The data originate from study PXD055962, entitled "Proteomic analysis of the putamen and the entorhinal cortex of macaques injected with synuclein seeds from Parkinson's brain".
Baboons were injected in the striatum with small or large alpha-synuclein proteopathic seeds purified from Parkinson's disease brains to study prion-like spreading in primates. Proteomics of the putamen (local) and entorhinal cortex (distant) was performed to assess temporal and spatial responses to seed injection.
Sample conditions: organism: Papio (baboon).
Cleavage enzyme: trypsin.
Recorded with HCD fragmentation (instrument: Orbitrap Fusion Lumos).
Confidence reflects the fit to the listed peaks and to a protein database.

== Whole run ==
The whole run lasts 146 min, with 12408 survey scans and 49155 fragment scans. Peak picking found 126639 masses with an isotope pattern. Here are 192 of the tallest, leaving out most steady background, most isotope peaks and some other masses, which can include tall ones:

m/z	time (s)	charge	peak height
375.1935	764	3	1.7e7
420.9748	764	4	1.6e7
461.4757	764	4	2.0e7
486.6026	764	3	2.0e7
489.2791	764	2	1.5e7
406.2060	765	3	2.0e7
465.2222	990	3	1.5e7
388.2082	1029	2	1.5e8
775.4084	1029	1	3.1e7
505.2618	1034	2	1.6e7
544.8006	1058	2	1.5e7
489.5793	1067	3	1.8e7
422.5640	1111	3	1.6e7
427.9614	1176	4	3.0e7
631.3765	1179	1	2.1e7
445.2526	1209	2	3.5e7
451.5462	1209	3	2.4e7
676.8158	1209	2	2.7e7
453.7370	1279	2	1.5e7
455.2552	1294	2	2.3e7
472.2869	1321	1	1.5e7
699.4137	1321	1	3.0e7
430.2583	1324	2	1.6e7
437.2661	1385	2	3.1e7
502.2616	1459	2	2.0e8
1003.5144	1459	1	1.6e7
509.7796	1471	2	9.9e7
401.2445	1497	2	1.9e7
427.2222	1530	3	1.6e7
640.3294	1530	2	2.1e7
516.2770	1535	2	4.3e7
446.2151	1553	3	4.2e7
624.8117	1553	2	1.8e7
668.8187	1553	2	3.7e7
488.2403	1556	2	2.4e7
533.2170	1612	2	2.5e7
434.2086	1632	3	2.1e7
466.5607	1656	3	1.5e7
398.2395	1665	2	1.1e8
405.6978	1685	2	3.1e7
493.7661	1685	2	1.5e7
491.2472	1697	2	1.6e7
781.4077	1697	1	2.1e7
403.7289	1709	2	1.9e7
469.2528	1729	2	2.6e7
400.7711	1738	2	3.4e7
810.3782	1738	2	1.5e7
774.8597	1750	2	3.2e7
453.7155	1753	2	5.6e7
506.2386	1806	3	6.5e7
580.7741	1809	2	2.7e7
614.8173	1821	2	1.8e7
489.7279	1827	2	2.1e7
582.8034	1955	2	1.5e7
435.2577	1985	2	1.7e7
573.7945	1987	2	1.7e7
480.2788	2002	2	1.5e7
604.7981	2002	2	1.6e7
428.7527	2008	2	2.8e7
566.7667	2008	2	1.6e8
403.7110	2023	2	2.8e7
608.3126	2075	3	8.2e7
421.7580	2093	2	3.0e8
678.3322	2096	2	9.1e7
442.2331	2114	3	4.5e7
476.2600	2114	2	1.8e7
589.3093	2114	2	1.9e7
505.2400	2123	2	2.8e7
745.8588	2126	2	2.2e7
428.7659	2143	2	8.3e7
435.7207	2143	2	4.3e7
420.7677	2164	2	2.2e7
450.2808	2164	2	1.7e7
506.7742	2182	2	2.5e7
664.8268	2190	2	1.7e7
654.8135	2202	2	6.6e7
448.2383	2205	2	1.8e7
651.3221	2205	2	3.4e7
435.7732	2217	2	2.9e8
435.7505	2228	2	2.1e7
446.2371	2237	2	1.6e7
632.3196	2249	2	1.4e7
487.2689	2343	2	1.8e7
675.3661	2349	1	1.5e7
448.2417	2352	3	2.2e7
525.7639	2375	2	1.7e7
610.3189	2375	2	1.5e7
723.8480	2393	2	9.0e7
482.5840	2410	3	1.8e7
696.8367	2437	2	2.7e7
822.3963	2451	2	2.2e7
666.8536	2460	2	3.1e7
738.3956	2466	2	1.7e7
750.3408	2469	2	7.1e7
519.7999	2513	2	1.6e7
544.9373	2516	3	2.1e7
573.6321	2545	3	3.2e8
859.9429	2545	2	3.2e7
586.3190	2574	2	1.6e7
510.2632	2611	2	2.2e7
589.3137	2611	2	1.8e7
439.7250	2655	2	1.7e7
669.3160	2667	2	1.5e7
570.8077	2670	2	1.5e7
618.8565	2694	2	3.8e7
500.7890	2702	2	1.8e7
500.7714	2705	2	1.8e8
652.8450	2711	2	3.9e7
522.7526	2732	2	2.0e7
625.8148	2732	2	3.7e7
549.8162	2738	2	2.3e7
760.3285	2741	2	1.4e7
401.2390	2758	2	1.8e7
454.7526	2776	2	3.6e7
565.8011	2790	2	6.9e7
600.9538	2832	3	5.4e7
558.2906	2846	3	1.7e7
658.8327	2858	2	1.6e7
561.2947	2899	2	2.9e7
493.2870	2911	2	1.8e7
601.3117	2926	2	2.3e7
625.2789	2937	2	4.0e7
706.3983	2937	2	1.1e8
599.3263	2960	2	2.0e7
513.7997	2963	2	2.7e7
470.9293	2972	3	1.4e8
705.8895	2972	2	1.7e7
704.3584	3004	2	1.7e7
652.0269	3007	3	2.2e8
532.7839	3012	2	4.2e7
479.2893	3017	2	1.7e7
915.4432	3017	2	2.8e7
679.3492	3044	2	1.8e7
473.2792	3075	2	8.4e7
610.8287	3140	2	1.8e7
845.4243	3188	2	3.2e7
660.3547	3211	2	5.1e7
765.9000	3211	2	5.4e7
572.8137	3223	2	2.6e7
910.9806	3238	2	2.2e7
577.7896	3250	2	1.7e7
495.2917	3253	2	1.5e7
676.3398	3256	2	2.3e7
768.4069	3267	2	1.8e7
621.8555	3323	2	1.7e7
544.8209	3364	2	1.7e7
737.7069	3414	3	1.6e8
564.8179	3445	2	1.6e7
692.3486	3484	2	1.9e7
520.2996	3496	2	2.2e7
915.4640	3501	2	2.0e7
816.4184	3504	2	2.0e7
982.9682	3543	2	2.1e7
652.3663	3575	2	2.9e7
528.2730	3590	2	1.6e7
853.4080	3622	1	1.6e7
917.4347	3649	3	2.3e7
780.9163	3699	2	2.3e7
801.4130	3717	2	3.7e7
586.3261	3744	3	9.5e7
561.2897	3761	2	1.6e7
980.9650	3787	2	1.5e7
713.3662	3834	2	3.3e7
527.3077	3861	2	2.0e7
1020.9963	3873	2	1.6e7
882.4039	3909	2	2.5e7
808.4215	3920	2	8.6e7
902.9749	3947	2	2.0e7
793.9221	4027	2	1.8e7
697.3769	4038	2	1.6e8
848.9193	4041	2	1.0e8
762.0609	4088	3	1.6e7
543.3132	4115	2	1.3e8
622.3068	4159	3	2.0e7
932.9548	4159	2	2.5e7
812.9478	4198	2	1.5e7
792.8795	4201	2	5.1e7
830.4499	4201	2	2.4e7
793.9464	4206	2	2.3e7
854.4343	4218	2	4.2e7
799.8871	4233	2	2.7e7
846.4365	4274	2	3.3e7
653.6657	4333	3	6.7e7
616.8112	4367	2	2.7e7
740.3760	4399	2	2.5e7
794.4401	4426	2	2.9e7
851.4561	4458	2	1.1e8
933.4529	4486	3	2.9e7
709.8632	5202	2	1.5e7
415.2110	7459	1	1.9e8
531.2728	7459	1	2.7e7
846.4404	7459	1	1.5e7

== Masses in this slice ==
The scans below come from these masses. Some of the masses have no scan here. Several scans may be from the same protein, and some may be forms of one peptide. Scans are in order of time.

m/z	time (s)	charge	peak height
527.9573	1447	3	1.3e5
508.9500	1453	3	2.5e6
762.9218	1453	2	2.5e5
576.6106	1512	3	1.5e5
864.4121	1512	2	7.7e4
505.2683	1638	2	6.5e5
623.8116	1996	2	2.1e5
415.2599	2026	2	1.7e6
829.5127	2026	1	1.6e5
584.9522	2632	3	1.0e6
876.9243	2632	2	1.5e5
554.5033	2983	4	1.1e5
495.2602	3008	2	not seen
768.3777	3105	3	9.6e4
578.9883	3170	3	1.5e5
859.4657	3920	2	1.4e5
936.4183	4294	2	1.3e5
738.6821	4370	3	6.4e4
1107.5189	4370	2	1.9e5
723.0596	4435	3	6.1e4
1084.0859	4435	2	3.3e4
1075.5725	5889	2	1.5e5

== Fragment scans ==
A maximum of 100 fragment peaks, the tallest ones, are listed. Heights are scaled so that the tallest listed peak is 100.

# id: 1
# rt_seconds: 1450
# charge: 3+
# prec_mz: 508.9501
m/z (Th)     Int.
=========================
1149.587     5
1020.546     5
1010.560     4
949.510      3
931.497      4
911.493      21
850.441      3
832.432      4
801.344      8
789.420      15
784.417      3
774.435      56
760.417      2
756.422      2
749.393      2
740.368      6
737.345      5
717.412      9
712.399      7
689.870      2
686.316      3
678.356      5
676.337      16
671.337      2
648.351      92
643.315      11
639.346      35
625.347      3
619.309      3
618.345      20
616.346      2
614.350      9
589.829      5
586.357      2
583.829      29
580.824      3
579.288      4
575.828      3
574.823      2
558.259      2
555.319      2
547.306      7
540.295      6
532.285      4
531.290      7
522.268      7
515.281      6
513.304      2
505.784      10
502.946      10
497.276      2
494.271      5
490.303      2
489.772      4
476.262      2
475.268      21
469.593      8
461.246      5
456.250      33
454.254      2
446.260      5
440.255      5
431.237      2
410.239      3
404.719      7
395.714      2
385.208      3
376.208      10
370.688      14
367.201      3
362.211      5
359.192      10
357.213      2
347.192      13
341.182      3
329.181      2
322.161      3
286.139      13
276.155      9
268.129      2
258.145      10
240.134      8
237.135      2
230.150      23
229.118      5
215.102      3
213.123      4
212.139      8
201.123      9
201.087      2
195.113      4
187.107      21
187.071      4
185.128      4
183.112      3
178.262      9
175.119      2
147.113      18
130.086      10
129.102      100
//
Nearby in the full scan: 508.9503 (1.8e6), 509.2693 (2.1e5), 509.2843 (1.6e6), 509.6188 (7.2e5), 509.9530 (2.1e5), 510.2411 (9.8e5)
Peak annotations: y1 at 147.113, y2 at 276.155, y3 at 347.192, y4 at 446.260, y5 at 547.306, y6 at 618.345, y7 at 717.412, y8 at 774.435, y9 at 911.493, y9 2+ at 456.250, y10 at 1010.560, y10 2+ at 505.784, y11 2+ at 555.319, y12 2+ at 583.829, y13 2+ at 648.351, y14 2+ at 712.399, y14 3+ at 475.268, b2 at 230.150, b3 at 359.192, b5 at 515.281, b5 2+ at 258.145, b6 at 614.350, b7 2+ at 376.208, b8 2+ at 404.719, b9 2+ at 454.254, b10 2+ at 489.772, b11 2+ at 540.295, b12 2+ at 589.829, b13 2+ at 625.347, b14 2+ at 689.870, y1-H2O at 129.102, y1-NH3 at 130.086, y3-H2O at 329.181, y8-H2O at 756.422, y12-H2O 2+ at 574.823, y13-H2O 2+ at 639.346, b2-H2O at 212.139, b2-NH3 at 213.123, b3-H2O at 341.182, b5-H2O at 497.276, b7-H2O 2+ at 367.201, b8-H2O 2+ at 395.714, b11-H2O 2+ at 531.290, b12-H2O 2+ at 580.824, b13-H2O 2+ at 616.346, a6 at 586.357, precursor-H2O 3+ at 502.946, TV-H2O internal at 183.112, EG internal at 187.071, AE internal at 201.087, TV internal at 201.123, VH internal at 237.135, EGV-H2O internal at 268.129, EGV internal at 286.139, EGVV internal at 385.208
Suggested sequence: TKEGVVHGVATVAEK, near certain, 99%

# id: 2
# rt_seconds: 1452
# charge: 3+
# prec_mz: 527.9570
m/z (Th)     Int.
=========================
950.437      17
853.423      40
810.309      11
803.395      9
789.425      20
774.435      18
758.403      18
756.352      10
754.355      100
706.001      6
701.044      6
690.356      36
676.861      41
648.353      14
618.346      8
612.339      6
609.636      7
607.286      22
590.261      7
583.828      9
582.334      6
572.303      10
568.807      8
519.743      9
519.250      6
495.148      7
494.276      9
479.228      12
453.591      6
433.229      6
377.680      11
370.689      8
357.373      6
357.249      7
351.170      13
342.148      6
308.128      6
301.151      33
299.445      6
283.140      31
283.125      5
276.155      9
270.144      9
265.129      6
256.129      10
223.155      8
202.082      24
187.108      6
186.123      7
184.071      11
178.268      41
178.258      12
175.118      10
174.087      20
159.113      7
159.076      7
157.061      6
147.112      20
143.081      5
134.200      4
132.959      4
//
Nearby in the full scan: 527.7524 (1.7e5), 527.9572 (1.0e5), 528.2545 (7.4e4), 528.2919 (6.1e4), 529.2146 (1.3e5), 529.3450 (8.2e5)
Peak annotations: y1 at 147.112, y2 at 276.155, y6 at 618.346, y8 at 774.435, y12 2+ at 583.828, y13 2+ at 648.353, b1 at 159.076, b5 at 572.303, b8 2+ at 433.229, b11 2+ at 568.807, b2-NH3 at 270.144
Suggested sequence: (cam)-TKEGVVHGVATVAEK, long shot, 20% or TK(cam)EGVVHGVATVAEK, long shot, 15%
The fragments leave the site open.

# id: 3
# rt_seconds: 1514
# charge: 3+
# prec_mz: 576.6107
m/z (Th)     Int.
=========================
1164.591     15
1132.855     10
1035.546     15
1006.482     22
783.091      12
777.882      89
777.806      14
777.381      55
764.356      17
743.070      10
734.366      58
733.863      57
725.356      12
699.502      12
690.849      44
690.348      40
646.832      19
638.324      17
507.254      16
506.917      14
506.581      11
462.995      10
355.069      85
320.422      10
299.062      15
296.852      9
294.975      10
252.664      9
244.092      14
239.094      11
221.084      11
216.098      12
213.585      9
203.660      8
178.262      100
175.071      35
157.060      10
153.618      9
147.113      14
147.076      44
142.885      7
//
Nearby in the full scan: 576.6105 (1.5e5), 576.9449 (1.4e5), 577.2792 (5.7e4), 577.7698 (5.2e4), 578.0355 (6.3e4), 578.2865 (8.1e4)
Peak annotations: y1 at 147.113, y10 at 1164.591, y11 2+ at 646.832, y12 2+ at 690.348, y13 2+ at 733.863, y14 2+ at 777.381, b2 at 175.071, y11-NH3 2+ at 638.324, y13-NH3 2+ at 725.356, b2-H2O at 157.060, b3-H2O at 244.092, a2 at 147.076, y12 2+ 13C at 690.849, y13 2+ 13C at 734.366, y14 2+ 13C at 777.882
Suggested sequence: SSSSSQESLNRPFSSK, very likely, 90%

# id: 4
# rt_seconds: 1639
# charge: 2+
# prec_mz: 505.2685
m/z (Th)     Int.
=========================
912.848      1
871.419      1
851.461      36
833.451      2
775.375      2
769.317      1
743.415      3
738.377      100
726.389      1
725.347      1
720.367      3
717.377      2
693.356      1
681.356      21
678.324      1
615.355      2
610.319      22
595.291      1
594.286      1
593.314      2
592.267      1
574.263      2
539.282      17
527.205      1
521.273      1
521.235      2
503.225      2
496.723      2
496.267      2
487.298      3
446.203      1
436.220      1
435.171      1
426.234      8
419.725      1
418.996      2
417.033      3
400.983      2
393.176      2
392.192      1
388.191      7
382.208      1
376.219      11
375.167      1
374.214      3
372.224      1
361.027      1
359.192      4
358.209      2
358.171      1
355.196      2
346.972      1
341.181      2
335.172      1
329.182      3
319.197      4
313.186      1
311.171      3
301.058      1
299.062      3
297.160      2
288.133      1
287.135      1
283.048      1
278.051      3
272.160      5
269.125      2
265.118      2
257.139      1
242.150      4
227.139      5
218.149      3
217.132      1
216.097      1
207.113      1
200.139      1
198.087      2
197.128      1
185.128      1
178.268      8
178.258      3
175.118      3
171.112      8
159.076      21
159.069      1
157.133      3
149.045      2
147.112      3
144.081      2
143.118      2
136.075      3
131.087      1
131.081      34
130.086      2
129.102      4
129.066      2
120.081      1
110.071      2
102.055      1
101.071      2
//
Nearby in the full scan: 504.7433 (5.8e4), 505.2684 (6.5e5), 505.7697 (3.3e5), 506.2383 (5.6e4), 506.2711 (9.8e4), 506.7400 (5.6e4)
Peak annotations: y1 at 147.112, y2 at 218.149, y3 at 319.197, y4 at 376.219, y5 at 539.282, y6 at 610.319, y7 at 681.356, y7 2+ at 341.181, y8 at 738.377, y9 at 851.461, y9 2+ at 426.234, b2 at 159.076, b3 at 272.160, b4 at 329.182, y1-H2O at 129.102, y1-NH3 at 130.086, y2-H2O at 200.139, y4-H2O at 358.209, y4-NH3 at 359.192, y5-H2O at 521.273, y8-H2O at 720.367, y9-H2O at 833.451, b4-H2O at 311.171, b5-H2O at 382.208, a2 at 131.081, precursor-H2O 2+ at 496.267, GA-CO internal at 101.071, GA internal at 129.066, LG-CO internal at 143.118, AL-CO internal at 157.133, LG internal at 171.112, AL internal at 185.128, ALG internal at 242.150, ALGA internal at 313.186, AYGT internal at 393.176, imm. Y at 136.075
Suggested sequence: SALGAAYGTAK, near certain, 99%

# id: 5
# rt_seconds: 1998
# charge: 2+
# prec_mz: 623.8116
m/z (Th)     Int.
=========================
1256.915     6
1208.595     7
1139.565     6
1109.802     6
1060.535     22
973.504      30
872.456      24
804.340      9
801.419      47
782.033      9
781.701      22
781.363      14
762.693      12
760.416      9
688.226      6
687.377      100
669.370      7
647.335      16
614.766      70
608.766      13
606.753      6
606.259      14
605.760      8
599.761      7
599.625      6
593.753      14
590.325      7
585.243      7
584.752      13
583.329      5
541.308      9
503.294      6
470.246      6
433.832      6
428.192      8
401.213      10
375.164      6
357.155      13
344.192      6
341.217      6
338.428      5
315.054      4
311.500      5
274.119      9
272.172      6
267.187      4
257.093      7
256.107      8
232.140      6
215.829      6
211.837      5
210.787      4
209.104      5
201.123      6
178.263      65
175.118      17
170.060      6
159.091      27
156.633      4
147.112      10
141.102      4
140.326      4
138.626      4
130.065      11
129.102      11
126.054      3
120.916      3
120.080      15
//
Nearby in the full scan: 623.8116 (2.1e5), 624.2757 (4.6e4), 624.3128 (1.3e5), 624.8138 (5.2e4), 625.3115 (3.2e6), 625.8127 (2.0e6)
Peak annotations: y1 at 175.118, y2 at 232.140, y5 at 503.294, y6 at 590.325, y7 at 687.377, y7 2+ at 344.192, y8 at 801.419, y8 2+ at 401.213, y9 at 872.456, y10 at 973.504, y11 at 1060.535, b2 at 274.119, b3 at 375.164, y7-H2O at 669.370, b2-H2O at 256.107, b3-H2O at 357.155, b4-H2O at 428.192, TV internal at 201.123, imm. W at 159.091
Suggested sequence: WSTANPSTVAGR, near certain, 99%

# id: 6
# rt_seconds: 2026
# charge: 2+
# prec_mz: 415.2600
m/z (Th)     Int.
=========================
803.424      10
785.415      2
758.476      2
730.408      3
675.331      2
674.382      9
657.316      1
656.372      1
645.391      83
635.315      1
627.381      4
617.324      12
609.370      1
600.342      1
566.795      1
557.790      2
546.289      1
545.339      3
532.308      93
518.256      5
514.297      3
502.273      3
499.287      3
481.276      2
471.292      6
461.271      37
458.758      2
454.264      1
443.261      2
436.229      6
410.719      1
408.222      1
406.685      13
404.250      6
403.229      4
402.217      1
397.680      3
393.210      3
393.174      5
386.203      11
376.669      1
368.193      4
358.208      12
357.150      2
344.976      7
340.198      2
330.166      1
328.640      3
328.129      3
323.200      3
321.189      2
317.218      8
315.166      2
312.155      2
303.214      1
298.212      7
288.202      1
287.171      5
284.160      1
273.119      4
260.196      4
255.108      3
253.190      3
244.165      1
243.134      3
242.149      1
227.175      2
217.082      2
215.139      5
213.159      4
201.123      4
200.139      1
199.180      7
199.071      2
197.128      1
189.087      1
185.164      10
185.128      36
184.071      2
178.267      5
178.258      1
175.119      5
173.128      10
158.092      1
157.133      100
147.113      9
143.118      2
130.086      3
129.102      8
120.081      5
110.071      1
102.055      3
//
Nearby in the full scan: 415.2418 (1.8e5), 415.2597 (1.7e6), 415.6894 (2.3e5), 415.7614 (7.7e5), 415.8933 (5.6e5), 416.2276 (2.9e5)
Peak annotations: y1 at 147.113, y2 at 260.196, y3 at 317.218, y4 at 404.250, y5 at 461.271, y6 at 532.308, y7 at 645.391, y7 2+ at 323.200, y8 at 758.476, b2 at 185.128, b3 at 298.212, y1-H2O at 129.102, y1-NH3 at 130.086, y5-H2O at 443.261, y6-H2O at 514.297, y7-H2O at 627.381, a2 at 157.133, LI-CO internal at 199.180, LI internal at 227.175, IAG internal at 242.149, AGSG internal at 273.119, GSGL internal at 315.166
Suggested sequence: ALIAGSGLK, near certain, 99%

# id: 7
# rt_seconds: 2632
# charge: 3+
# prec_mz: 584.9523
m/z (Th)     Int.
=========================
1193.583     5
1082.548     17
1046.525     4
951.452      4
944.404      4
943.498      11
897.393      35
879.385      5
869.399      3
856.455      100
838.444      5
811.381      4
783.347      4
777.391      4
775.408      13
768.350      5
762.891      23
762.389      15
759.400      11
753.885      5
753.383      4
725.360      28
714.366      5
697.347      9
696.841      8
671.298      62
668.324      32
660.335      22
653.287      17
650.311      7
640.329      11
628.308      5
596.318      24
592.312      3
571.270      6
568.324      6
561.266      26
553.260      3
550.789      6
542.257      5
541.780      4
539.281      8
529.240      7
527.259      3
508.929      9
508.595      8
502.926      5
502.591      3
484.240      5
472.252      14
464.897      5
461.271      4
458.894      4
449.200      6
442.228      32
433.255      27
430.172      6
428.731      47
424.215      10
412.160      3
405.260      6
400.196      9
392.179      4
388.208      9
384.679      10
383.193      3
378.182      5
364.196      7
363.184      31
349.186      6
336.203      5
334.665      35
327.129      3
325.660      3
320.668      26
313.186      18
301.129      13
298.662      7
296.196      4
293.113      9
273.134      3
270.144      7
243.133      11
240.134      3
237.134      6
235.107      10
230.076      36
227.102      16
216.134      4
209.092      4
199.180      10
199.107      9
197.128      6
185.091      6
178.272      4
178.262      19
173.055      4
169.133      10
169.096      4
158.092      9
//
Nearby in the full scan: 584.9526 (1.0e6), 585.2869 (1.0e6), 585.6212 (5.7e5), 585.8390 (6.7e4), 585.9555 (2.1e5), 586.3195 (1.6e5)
Peak annotations: y4 at 561.266, y5 at 660.335, y6 at 759.400, y7 at 856.455, y7 2+ at 428.731, y9 at 1082.548, y9 2+ at 541.780, y13 2+ at 762.389, y13 3+ at 508.595, b3 at 230.076, b4 at 327.129, b6 at 542.257, b7 at 671.298, b8 at 768.350, b8 2+ at 384.679, b9 at 897.393, b9 2+ at 449.200, b15 2+ at 811.381, y2-H2O at 243.133, y7-H2O at 838.444, y10-H2O at 1193.583, y13-H2O 2+ at 753.383, b7-H2O at 653.287, b9-H2O at 879.385, a9 at 869.399, PV-CO internal at 169.133, GD internal at 173.055, PS internal at 185.091, PV internal at 197.128, EP-CO internal at 199.107, EP-H2O internal at 209.092, SK internal at 216.134, EP internal at 227.102, VH internal at 237.134, HY-CO internal at 273.134, YE internal at 293.113, PVV internal at 296.196, HY internal at 301.129, PSK internal at 313.186, VVH internal at 336.203, VHY internal at 400.196, HYE-H2O internal at 412.160, HYE internal at 430.172, PVVH internal at 433.255, PSKE internal at 442.228, KEPE internal at 484.240, VHYE internal at 529.240, PSKEP internal at 539.281, PVVHY internal at 596.318, PSKEPE internal at 668.324, PVVHYE internal at 725.360, y13 3+ 13C at 508.929, y13-H2O 2+ 13C at 753.885, y13 2+ 13C at 762.891
Suggested sequence: GGDPSKEPEPVVHYEI, near certain, 99%

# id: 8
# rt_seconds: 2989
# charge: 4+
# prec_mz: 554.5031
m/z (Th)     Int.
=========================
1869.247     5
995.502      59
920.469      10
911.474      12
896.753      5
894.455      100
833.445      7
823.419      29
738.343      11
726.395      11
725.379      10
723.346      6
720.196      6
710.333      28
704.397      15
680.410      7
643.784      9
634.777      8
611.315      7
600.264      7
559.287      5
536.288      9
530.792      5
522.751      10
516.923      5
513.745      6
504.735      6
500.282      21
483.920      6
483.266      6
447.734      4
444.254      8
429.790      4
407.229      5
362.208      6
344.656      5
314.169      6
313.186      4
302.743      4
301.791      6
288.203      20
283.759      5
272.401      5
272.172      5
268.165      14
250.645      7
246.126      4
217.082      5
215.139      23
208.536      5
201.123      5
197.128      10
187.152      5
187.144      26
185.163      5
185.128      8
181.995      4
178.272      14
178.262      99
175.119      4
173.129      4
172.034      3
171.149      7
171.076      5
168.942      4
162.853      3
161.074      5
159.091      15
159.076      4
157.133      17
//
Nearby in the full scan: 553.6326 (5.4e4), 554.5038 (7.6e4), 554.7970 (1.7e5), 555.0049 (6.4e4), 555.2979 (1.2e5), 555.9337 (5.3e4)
Peak annotations: y1 at 175.119, y2 at 288.203, y4 at 500.282, y4 2+ at 250.645, b9 2+ at 600.264, b10 2+ at 643.784, y5-NH3 at 611.315, b10-H2O 2+ at 634.777, imm. W at 159.091
Suggested sequence: SQHERDPWYSWDQPDLR, very likely, 90%
Another precursor seems to contribute: ITALDEFATK, charge 2, m/z 554.80; its peaks: b2 at 215.139, y6 at 710.333, y7 at 823.419, y8 at 894.455, y9 at 995.502

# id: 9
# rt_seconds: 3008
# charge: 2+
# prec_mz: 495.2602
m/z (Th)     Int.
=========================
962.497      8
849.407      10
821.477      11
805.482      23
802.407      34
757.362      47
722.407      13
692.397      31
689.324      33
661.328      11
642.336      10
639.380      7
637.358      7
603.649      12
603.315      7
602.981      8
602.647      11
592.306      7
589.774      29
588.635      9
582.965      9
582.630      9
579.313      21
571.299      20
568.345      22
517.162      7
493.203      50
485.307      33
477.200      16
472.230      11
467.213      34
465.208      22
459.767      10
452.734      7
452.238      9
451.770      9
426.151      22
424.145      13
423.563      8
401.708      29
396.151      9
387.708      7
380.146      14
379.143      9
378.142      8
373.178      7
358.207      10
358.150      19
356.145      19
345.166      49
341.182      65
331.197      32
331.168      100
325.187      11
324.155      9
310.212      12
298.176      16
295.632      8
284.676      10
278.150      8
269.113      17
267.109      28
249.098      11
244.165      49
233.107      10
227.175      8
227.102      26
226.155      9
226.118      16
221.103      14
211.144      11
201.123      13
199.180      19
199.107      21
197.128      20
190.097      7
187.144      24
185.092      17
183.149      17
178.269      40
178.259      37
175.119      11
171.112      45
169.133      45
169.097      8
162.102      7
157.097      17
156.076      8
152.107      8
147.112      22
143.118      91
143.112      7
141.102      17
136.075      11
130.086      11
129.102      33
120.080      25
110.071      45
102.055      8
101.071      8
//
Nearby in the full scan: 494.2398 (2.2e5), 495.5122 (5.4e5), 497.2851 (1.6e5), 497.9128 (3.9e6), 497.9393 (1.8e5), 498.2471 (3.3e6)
Peak annotations: -
Suggested sequence: no confident match
Seems to contain ions of: RWEVADLQPQLK, charge 3, m/z 494.94; its peaks: y1 at 147.112, b3 at 472.230, y4 at 485.307, b4 at 571.299, b5 at 642.336, b6 at 757.362

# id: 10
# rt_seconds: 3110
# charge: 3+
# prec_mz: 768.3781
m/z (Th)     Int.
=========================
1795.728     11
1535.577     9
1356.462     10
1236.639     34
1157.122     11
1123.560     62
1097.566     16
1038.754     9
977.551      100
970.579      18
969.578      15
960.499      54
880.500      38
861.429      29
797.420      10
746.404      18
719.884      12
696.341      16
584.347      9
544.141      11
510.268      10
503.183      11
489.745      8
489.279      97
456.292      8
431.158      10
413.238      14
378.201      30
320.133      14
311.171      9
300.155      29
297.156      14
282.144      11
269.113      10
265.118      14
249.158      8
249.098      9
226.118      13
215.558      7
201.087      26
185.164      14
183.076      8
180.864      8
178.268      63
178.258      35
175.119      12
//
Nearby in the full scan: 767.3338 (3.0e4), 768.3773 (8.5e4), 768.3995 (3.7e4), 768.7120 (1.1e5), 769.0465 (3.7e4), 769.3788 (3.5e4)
Peak annotations: y1 at 175.119, y4 at 456.292, y5 at 584.347, y8 at 880.500, y9 at 977.551, y9 2+ at 489.279, b4 at 311.171, b6 at 510.268, b7 at 696.341, AGP internal at 226.118, APQ internal at 297.156, GPM(ox)E internal at 431.158, PM(ox)EE internal at 503.183
Suggested sequence: AAAPQAWAGPM(ox)EEPPQAQAPLR, very likely, 90%
Another precursor seems to contribute: EAVLYVDSQEAALK, charge 2, m/z 768.40; its peaks: b2 at 201.087, b3 at 300.155, b4 at 413.238, y7 at 746.404, y8 at 861.429, y9 at 960.499, y10 at 1123.560, y11 at 1236.639

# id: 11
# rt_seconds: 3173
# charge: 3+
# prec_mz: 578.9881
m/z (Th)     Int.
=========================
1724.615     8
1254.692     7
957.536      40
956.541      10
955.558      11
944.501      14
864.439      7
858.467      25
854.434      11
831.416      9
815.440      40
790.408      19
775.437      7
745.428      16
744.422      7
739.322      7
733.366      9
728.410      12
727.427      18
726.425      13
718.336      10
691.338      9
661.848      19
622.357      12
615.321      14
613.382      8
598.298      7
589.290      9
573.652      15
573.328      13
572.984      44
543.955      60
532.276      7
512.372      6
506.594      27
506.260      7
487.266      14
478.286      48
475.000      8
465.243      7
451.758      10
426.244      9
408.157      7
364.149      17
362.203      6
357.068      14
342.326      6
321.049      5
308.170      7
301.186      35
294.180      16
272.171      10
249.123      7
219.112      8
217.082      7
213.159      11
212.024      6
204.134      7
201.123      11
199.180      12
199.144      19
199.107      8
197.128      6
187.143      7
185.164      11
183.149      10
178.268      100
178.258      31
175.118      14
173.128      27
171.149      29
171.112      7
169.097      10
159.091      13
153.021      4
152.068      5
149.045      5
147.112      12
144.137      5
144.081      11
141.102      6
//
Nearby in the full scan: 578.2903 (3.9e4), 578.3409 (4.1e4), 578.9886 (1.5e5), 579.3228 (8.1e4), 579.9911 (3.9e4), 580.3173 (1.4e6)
Peak annotations: y1 at 147.112, y2 at 204.134, y3 at 301.186, y4 at 487.266, y5 at 615.321, y6 at 728.410, y7 at 815.440, y14 2+ at 775.437, y5-NH3 at 598.298, b5-NH3 at 465.243, b7-NH3 at 691.338, b8-NH3 at 790.408, b9-H2O 2+ at 451.758, precursor-H2O 3+ at 572.984, PAKPEV internal at 622.357, imm. W at 159.091
Suggested sequence: QGPAKPEVLSIQWPGK, near certain, 99%

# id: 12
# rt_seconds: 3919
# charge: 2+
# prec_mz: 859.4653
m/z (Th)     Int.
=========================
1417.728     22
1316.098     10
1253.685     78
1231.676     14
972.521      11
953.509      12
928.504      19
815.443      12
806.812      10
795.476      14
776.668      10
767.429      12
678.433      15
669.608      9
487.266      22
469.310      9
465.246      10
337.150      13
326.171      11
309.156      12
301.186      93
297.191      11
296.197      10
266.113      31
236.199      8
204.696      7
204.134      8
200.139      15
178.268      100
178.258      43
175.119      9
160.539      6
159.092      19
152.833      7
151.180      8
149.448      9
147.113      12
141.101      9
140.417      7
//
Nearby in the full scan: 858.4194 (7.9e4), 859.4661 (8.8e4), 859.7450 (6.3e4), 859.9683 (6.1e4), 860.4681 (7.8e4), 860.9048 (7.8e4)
Against scan 11, this peptide measures about 17.03 Da lighter. Recurring here: scan 11's y1, y2, y3, y4 and y7.
Peak annotations: y1 at 147.113, y2 at 204.134, y3 at 301.186, y4 at 487.266, y7 at 815.443, y11 at 1253.685, b3 at 266.113, b4 at 337.150, b5 at 465.246, b12 at 1231.676, b10-H2O at 972.521, a4 at 309.156, AK internal at 200.139, PAK internal at 297.191, PEV internal at 326.171, imm. W at 159.092
Suggested sequence: (pyro)-QGPAKPEVLSIQWPGK, near certain, 99%

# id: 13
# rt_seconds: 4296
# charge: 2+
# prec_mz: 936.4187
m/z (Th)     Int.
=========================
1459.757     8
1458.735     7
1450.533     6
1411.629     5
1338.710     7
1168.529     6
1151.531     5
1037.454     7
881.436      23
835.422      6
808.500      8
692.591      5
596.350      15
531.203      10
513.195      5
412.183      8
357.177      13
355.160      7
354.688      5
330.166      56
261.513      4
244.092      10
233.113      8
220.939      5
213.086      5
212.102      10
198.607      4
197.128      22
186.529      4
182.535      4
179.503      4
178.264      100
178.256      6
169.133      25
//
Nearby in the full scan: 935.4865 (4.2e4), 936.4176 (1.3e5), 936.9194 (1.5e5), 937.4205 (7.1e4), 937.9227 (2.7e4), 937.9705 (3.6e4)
Peak annotations: y2 at 233.113, y3 at 330.166, b2 at 244.092, b5 at 531.203, b13 at 1411.629, b5-H2O at 513.195, b10-H2O at 1037.454, PQE internal at 355.160, LQD internal at 357.177, PQEG internal at 412.183
Suggested sequence: NEEGTPQEGILQDMPVD, very likely, 90%

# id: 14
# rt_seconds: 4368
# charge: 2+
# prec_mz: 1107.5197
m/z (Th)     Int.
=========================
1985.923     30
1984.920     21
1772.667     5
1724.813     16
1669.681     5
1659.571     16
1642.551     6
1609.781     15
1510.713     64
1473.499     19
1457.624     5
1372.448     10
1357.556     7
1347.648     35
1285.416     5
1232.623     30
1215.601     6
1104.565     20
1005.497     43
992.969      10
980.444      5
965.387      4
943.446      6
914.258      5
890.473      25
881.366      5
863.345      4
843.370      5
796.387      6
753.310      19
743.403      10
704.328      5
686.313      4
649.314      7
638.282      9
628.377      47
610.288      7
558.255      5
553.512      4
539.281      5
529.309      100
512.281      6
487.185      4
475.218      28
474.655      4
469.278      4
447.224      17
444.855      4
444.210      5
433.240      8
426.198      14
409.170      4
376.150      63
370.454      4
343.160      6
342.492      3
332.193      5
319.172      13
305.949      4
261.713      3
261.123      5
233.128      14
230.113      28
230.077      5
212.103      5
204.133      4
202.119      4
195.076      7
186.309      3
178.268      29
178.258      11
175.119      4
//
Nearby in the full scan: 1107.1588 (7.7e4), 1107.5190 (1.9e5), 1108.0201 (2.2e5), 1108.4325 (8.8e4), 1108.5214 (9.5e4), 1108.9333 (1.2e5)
Peak annotations: y1 at 175.119, y3 at 319.172, y5 at 529.309, y6 at 628.377, y7 at 743.403, y8 at 890.473, y9 at 1005.497, y10 at 1104.565, y11 at 1232.623, y12 at 1347.648, y13 at 1510.713, y14 at 1609.781, y15 at 1724.813, y17 at 1984.920, y17 2+ at 992.969, b2 at 230.113, b6 at 704.328, y5-NH3 at 512.281, y11-NH3 at 1215.601, y14-H2O 2+ at 796.387, b2-H2O at 212.103, b6-H2O at 686.313, b8-NH3 at 965.387, a2 at 202.119, PY-CO internal at 233.128, PY internal at 261.123, DQV internal at 343.160, PYD internal at 376.150, PYDV internal at 475.218, PYDVY internal at 638.282, PYDVYD internal at 753.310, y17 13C at 1985.923
Suggested sequence: TQPYDVYDQVDFDVPIGSR, near certain, 99%

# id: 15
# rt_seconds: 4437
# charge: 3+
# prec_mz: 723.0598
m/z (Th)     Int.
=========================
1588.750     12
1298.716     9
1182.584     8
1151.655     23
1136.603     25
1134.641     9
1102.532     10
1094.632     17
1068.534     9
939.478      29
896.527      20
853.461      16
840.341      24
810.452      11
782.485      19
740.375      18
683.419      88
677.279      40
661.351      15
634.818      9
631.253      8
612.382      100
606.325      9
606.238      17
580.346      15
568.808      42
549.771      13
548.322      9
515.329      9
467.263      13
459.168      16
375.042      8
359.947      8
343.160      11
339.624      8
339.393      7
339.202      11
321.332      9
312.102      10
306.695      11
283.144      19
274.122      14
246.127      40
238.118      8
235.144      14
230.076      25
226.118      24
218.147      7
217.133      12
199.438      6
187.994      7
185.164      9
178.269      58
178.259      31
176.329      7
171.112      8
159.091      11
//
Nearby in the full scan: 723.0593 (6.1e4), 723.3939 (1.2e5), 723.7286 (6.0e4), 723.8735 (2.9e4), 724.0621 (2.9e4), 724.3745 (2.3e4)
Peak annotations: y4 at 515.329, y5 at 612.382, y5 2+ at 306.695, y6 at 683.419, y7 at 782.485, y8 at 896.527, y10 at 1094.632, y11 at 1151.655, b2 at 274.122, b6 at 740.375, b7 at 853.461, a2 at 246.127, LPQ internal at 339.202, PQIQ internal at 467.263, PQIQL internal at 580.346
Suggested sequence: C(cam)LPQIQLYGPTNVAPIINR, near certain, 99%

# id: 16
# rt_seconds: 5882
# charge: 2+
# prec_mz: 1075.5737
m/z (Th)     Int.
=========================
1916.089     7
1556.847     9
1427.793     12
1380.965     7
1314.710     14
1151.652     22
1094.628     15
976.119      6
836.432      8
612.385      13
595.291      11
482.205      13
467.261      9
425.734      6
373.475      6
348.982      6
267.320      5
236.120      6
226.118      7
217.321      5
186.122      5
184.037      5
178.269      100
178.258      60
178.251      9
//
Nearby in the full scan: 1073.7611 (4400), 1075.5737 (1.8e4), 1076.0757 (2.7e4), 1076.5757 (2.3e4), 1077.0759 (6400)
Peak annotations: y5 at 612.385, y10 at 1094.628, y11 at 1151.652, y12 at 1314.710, y13 at 1427.793, b4 at 482.205, b5 at 595.291, b7 at 836.432
Suggested sequence: C(cam)LPQ(-nh3)IQLYGPTNVAPIINR, long shot, 35%

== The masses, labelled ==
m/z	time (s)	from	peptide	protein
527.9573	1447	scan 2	(cam)-TKEGVVHGVATVAEK (only a guess)	Alpha-synuclein (A0A2I3N0Z9), if the peptide is right
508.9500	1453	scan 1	TKEGVVHGVATVAEK	Alpha-synuclein (A0A2I3N0Z9)
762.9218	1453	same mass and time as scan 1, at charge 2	TKEGVVHGVATVAEK	Alpha-synuclein (A0A2I3N0Z9)
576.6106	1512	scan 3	SSSSSQESLNRPFSSK	CLASP2
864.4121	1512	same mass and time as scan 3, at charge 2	SSSSSQESLNRPFSSK	CLASP2
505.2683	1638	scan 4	SALGAAYGTAK	ATP6V0C
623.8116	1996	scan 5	WSTANPSTVAGR	CLASP2
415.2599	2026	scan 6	ALIAGSGLK	SUCLA2
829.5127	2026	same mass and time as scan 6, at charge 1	ALIAGSGLK	SUCLA2
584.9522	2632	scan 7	GGDPSKEPEPVVHYEI	NADH dehydrogenase [ubiquinone] 1 beta subcomplex subunit 8, mitochondrial (A0A8I5NAR1)
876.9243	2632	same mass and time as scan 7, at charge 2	GGDPSKEPEPVVHYEI	NADH dehydrogenase [ubiquinone] 1 beta subcomplex subunit 8, mitochondrial (A0A8I5NAR1)
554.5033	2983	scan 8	SQHERDPWYSWDQPDLR	NADH dehydrogenase [ubiquinone] 1 beta subcomplex subunit 8, mitochondrial (A0A8I5NAR1)
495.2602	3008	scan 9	unlabelled	-
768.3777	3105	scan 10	AAAPQAWAGPM(ox)EEPPQAQAPLR	DBN1
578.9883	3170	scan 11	QGPAKPEVLSIQWPGK	NECAB1
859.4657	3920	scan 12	(pyro)-QGPAKPEVLSIQWPGK	NECAB1
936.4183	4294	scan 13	NEEGTPQEGILQDMPVD	Alpha-synuclein (A0A2I3N0Z9)
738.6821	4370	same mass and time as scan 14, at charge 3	TQPYDVYDQVDFDVPIGSR	NDUFS2
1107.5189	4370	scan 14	TQPYDVYDQVDFDVPIGSR	NDUFS2
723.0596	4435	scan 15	C(cam)LPQIQLYGPTNVAPIINR	CPNE6
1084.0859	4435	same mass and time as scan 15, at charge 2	C(cam)LPQIQLYGPTNVAPIINR	CPNE6
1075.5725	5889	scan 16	C(cam)LPQ(-nh3)IQLYGPTNVAPIINR (only a guess)	CPNE6, if the peptide is right

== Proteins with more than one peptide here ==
- Scans 1 and 13: 2 peptides of Alpha-synuclein (A0A2I3N0Z9, Papio anubis). These scans cover residues 44-58 and 122-138 of its 159 residues. Scan 2 may belong here too.
- Scans 3 and 5: 2 peptides of CLIP-associating protein 1 (CLASP2, A0A2I3MS40, Papio anubis). These scans cover residues 557-584 of its 1514 residues.
- Scans 7 and 8: 2 peptides of NADH dehydrogenase [ubiquinone] 1 beta subcomplex subunit 8, mitochondrial (A0A8I5NAR1, Papio anubis). These scans cover residues 82-98 and 171-186 of its 186 residues.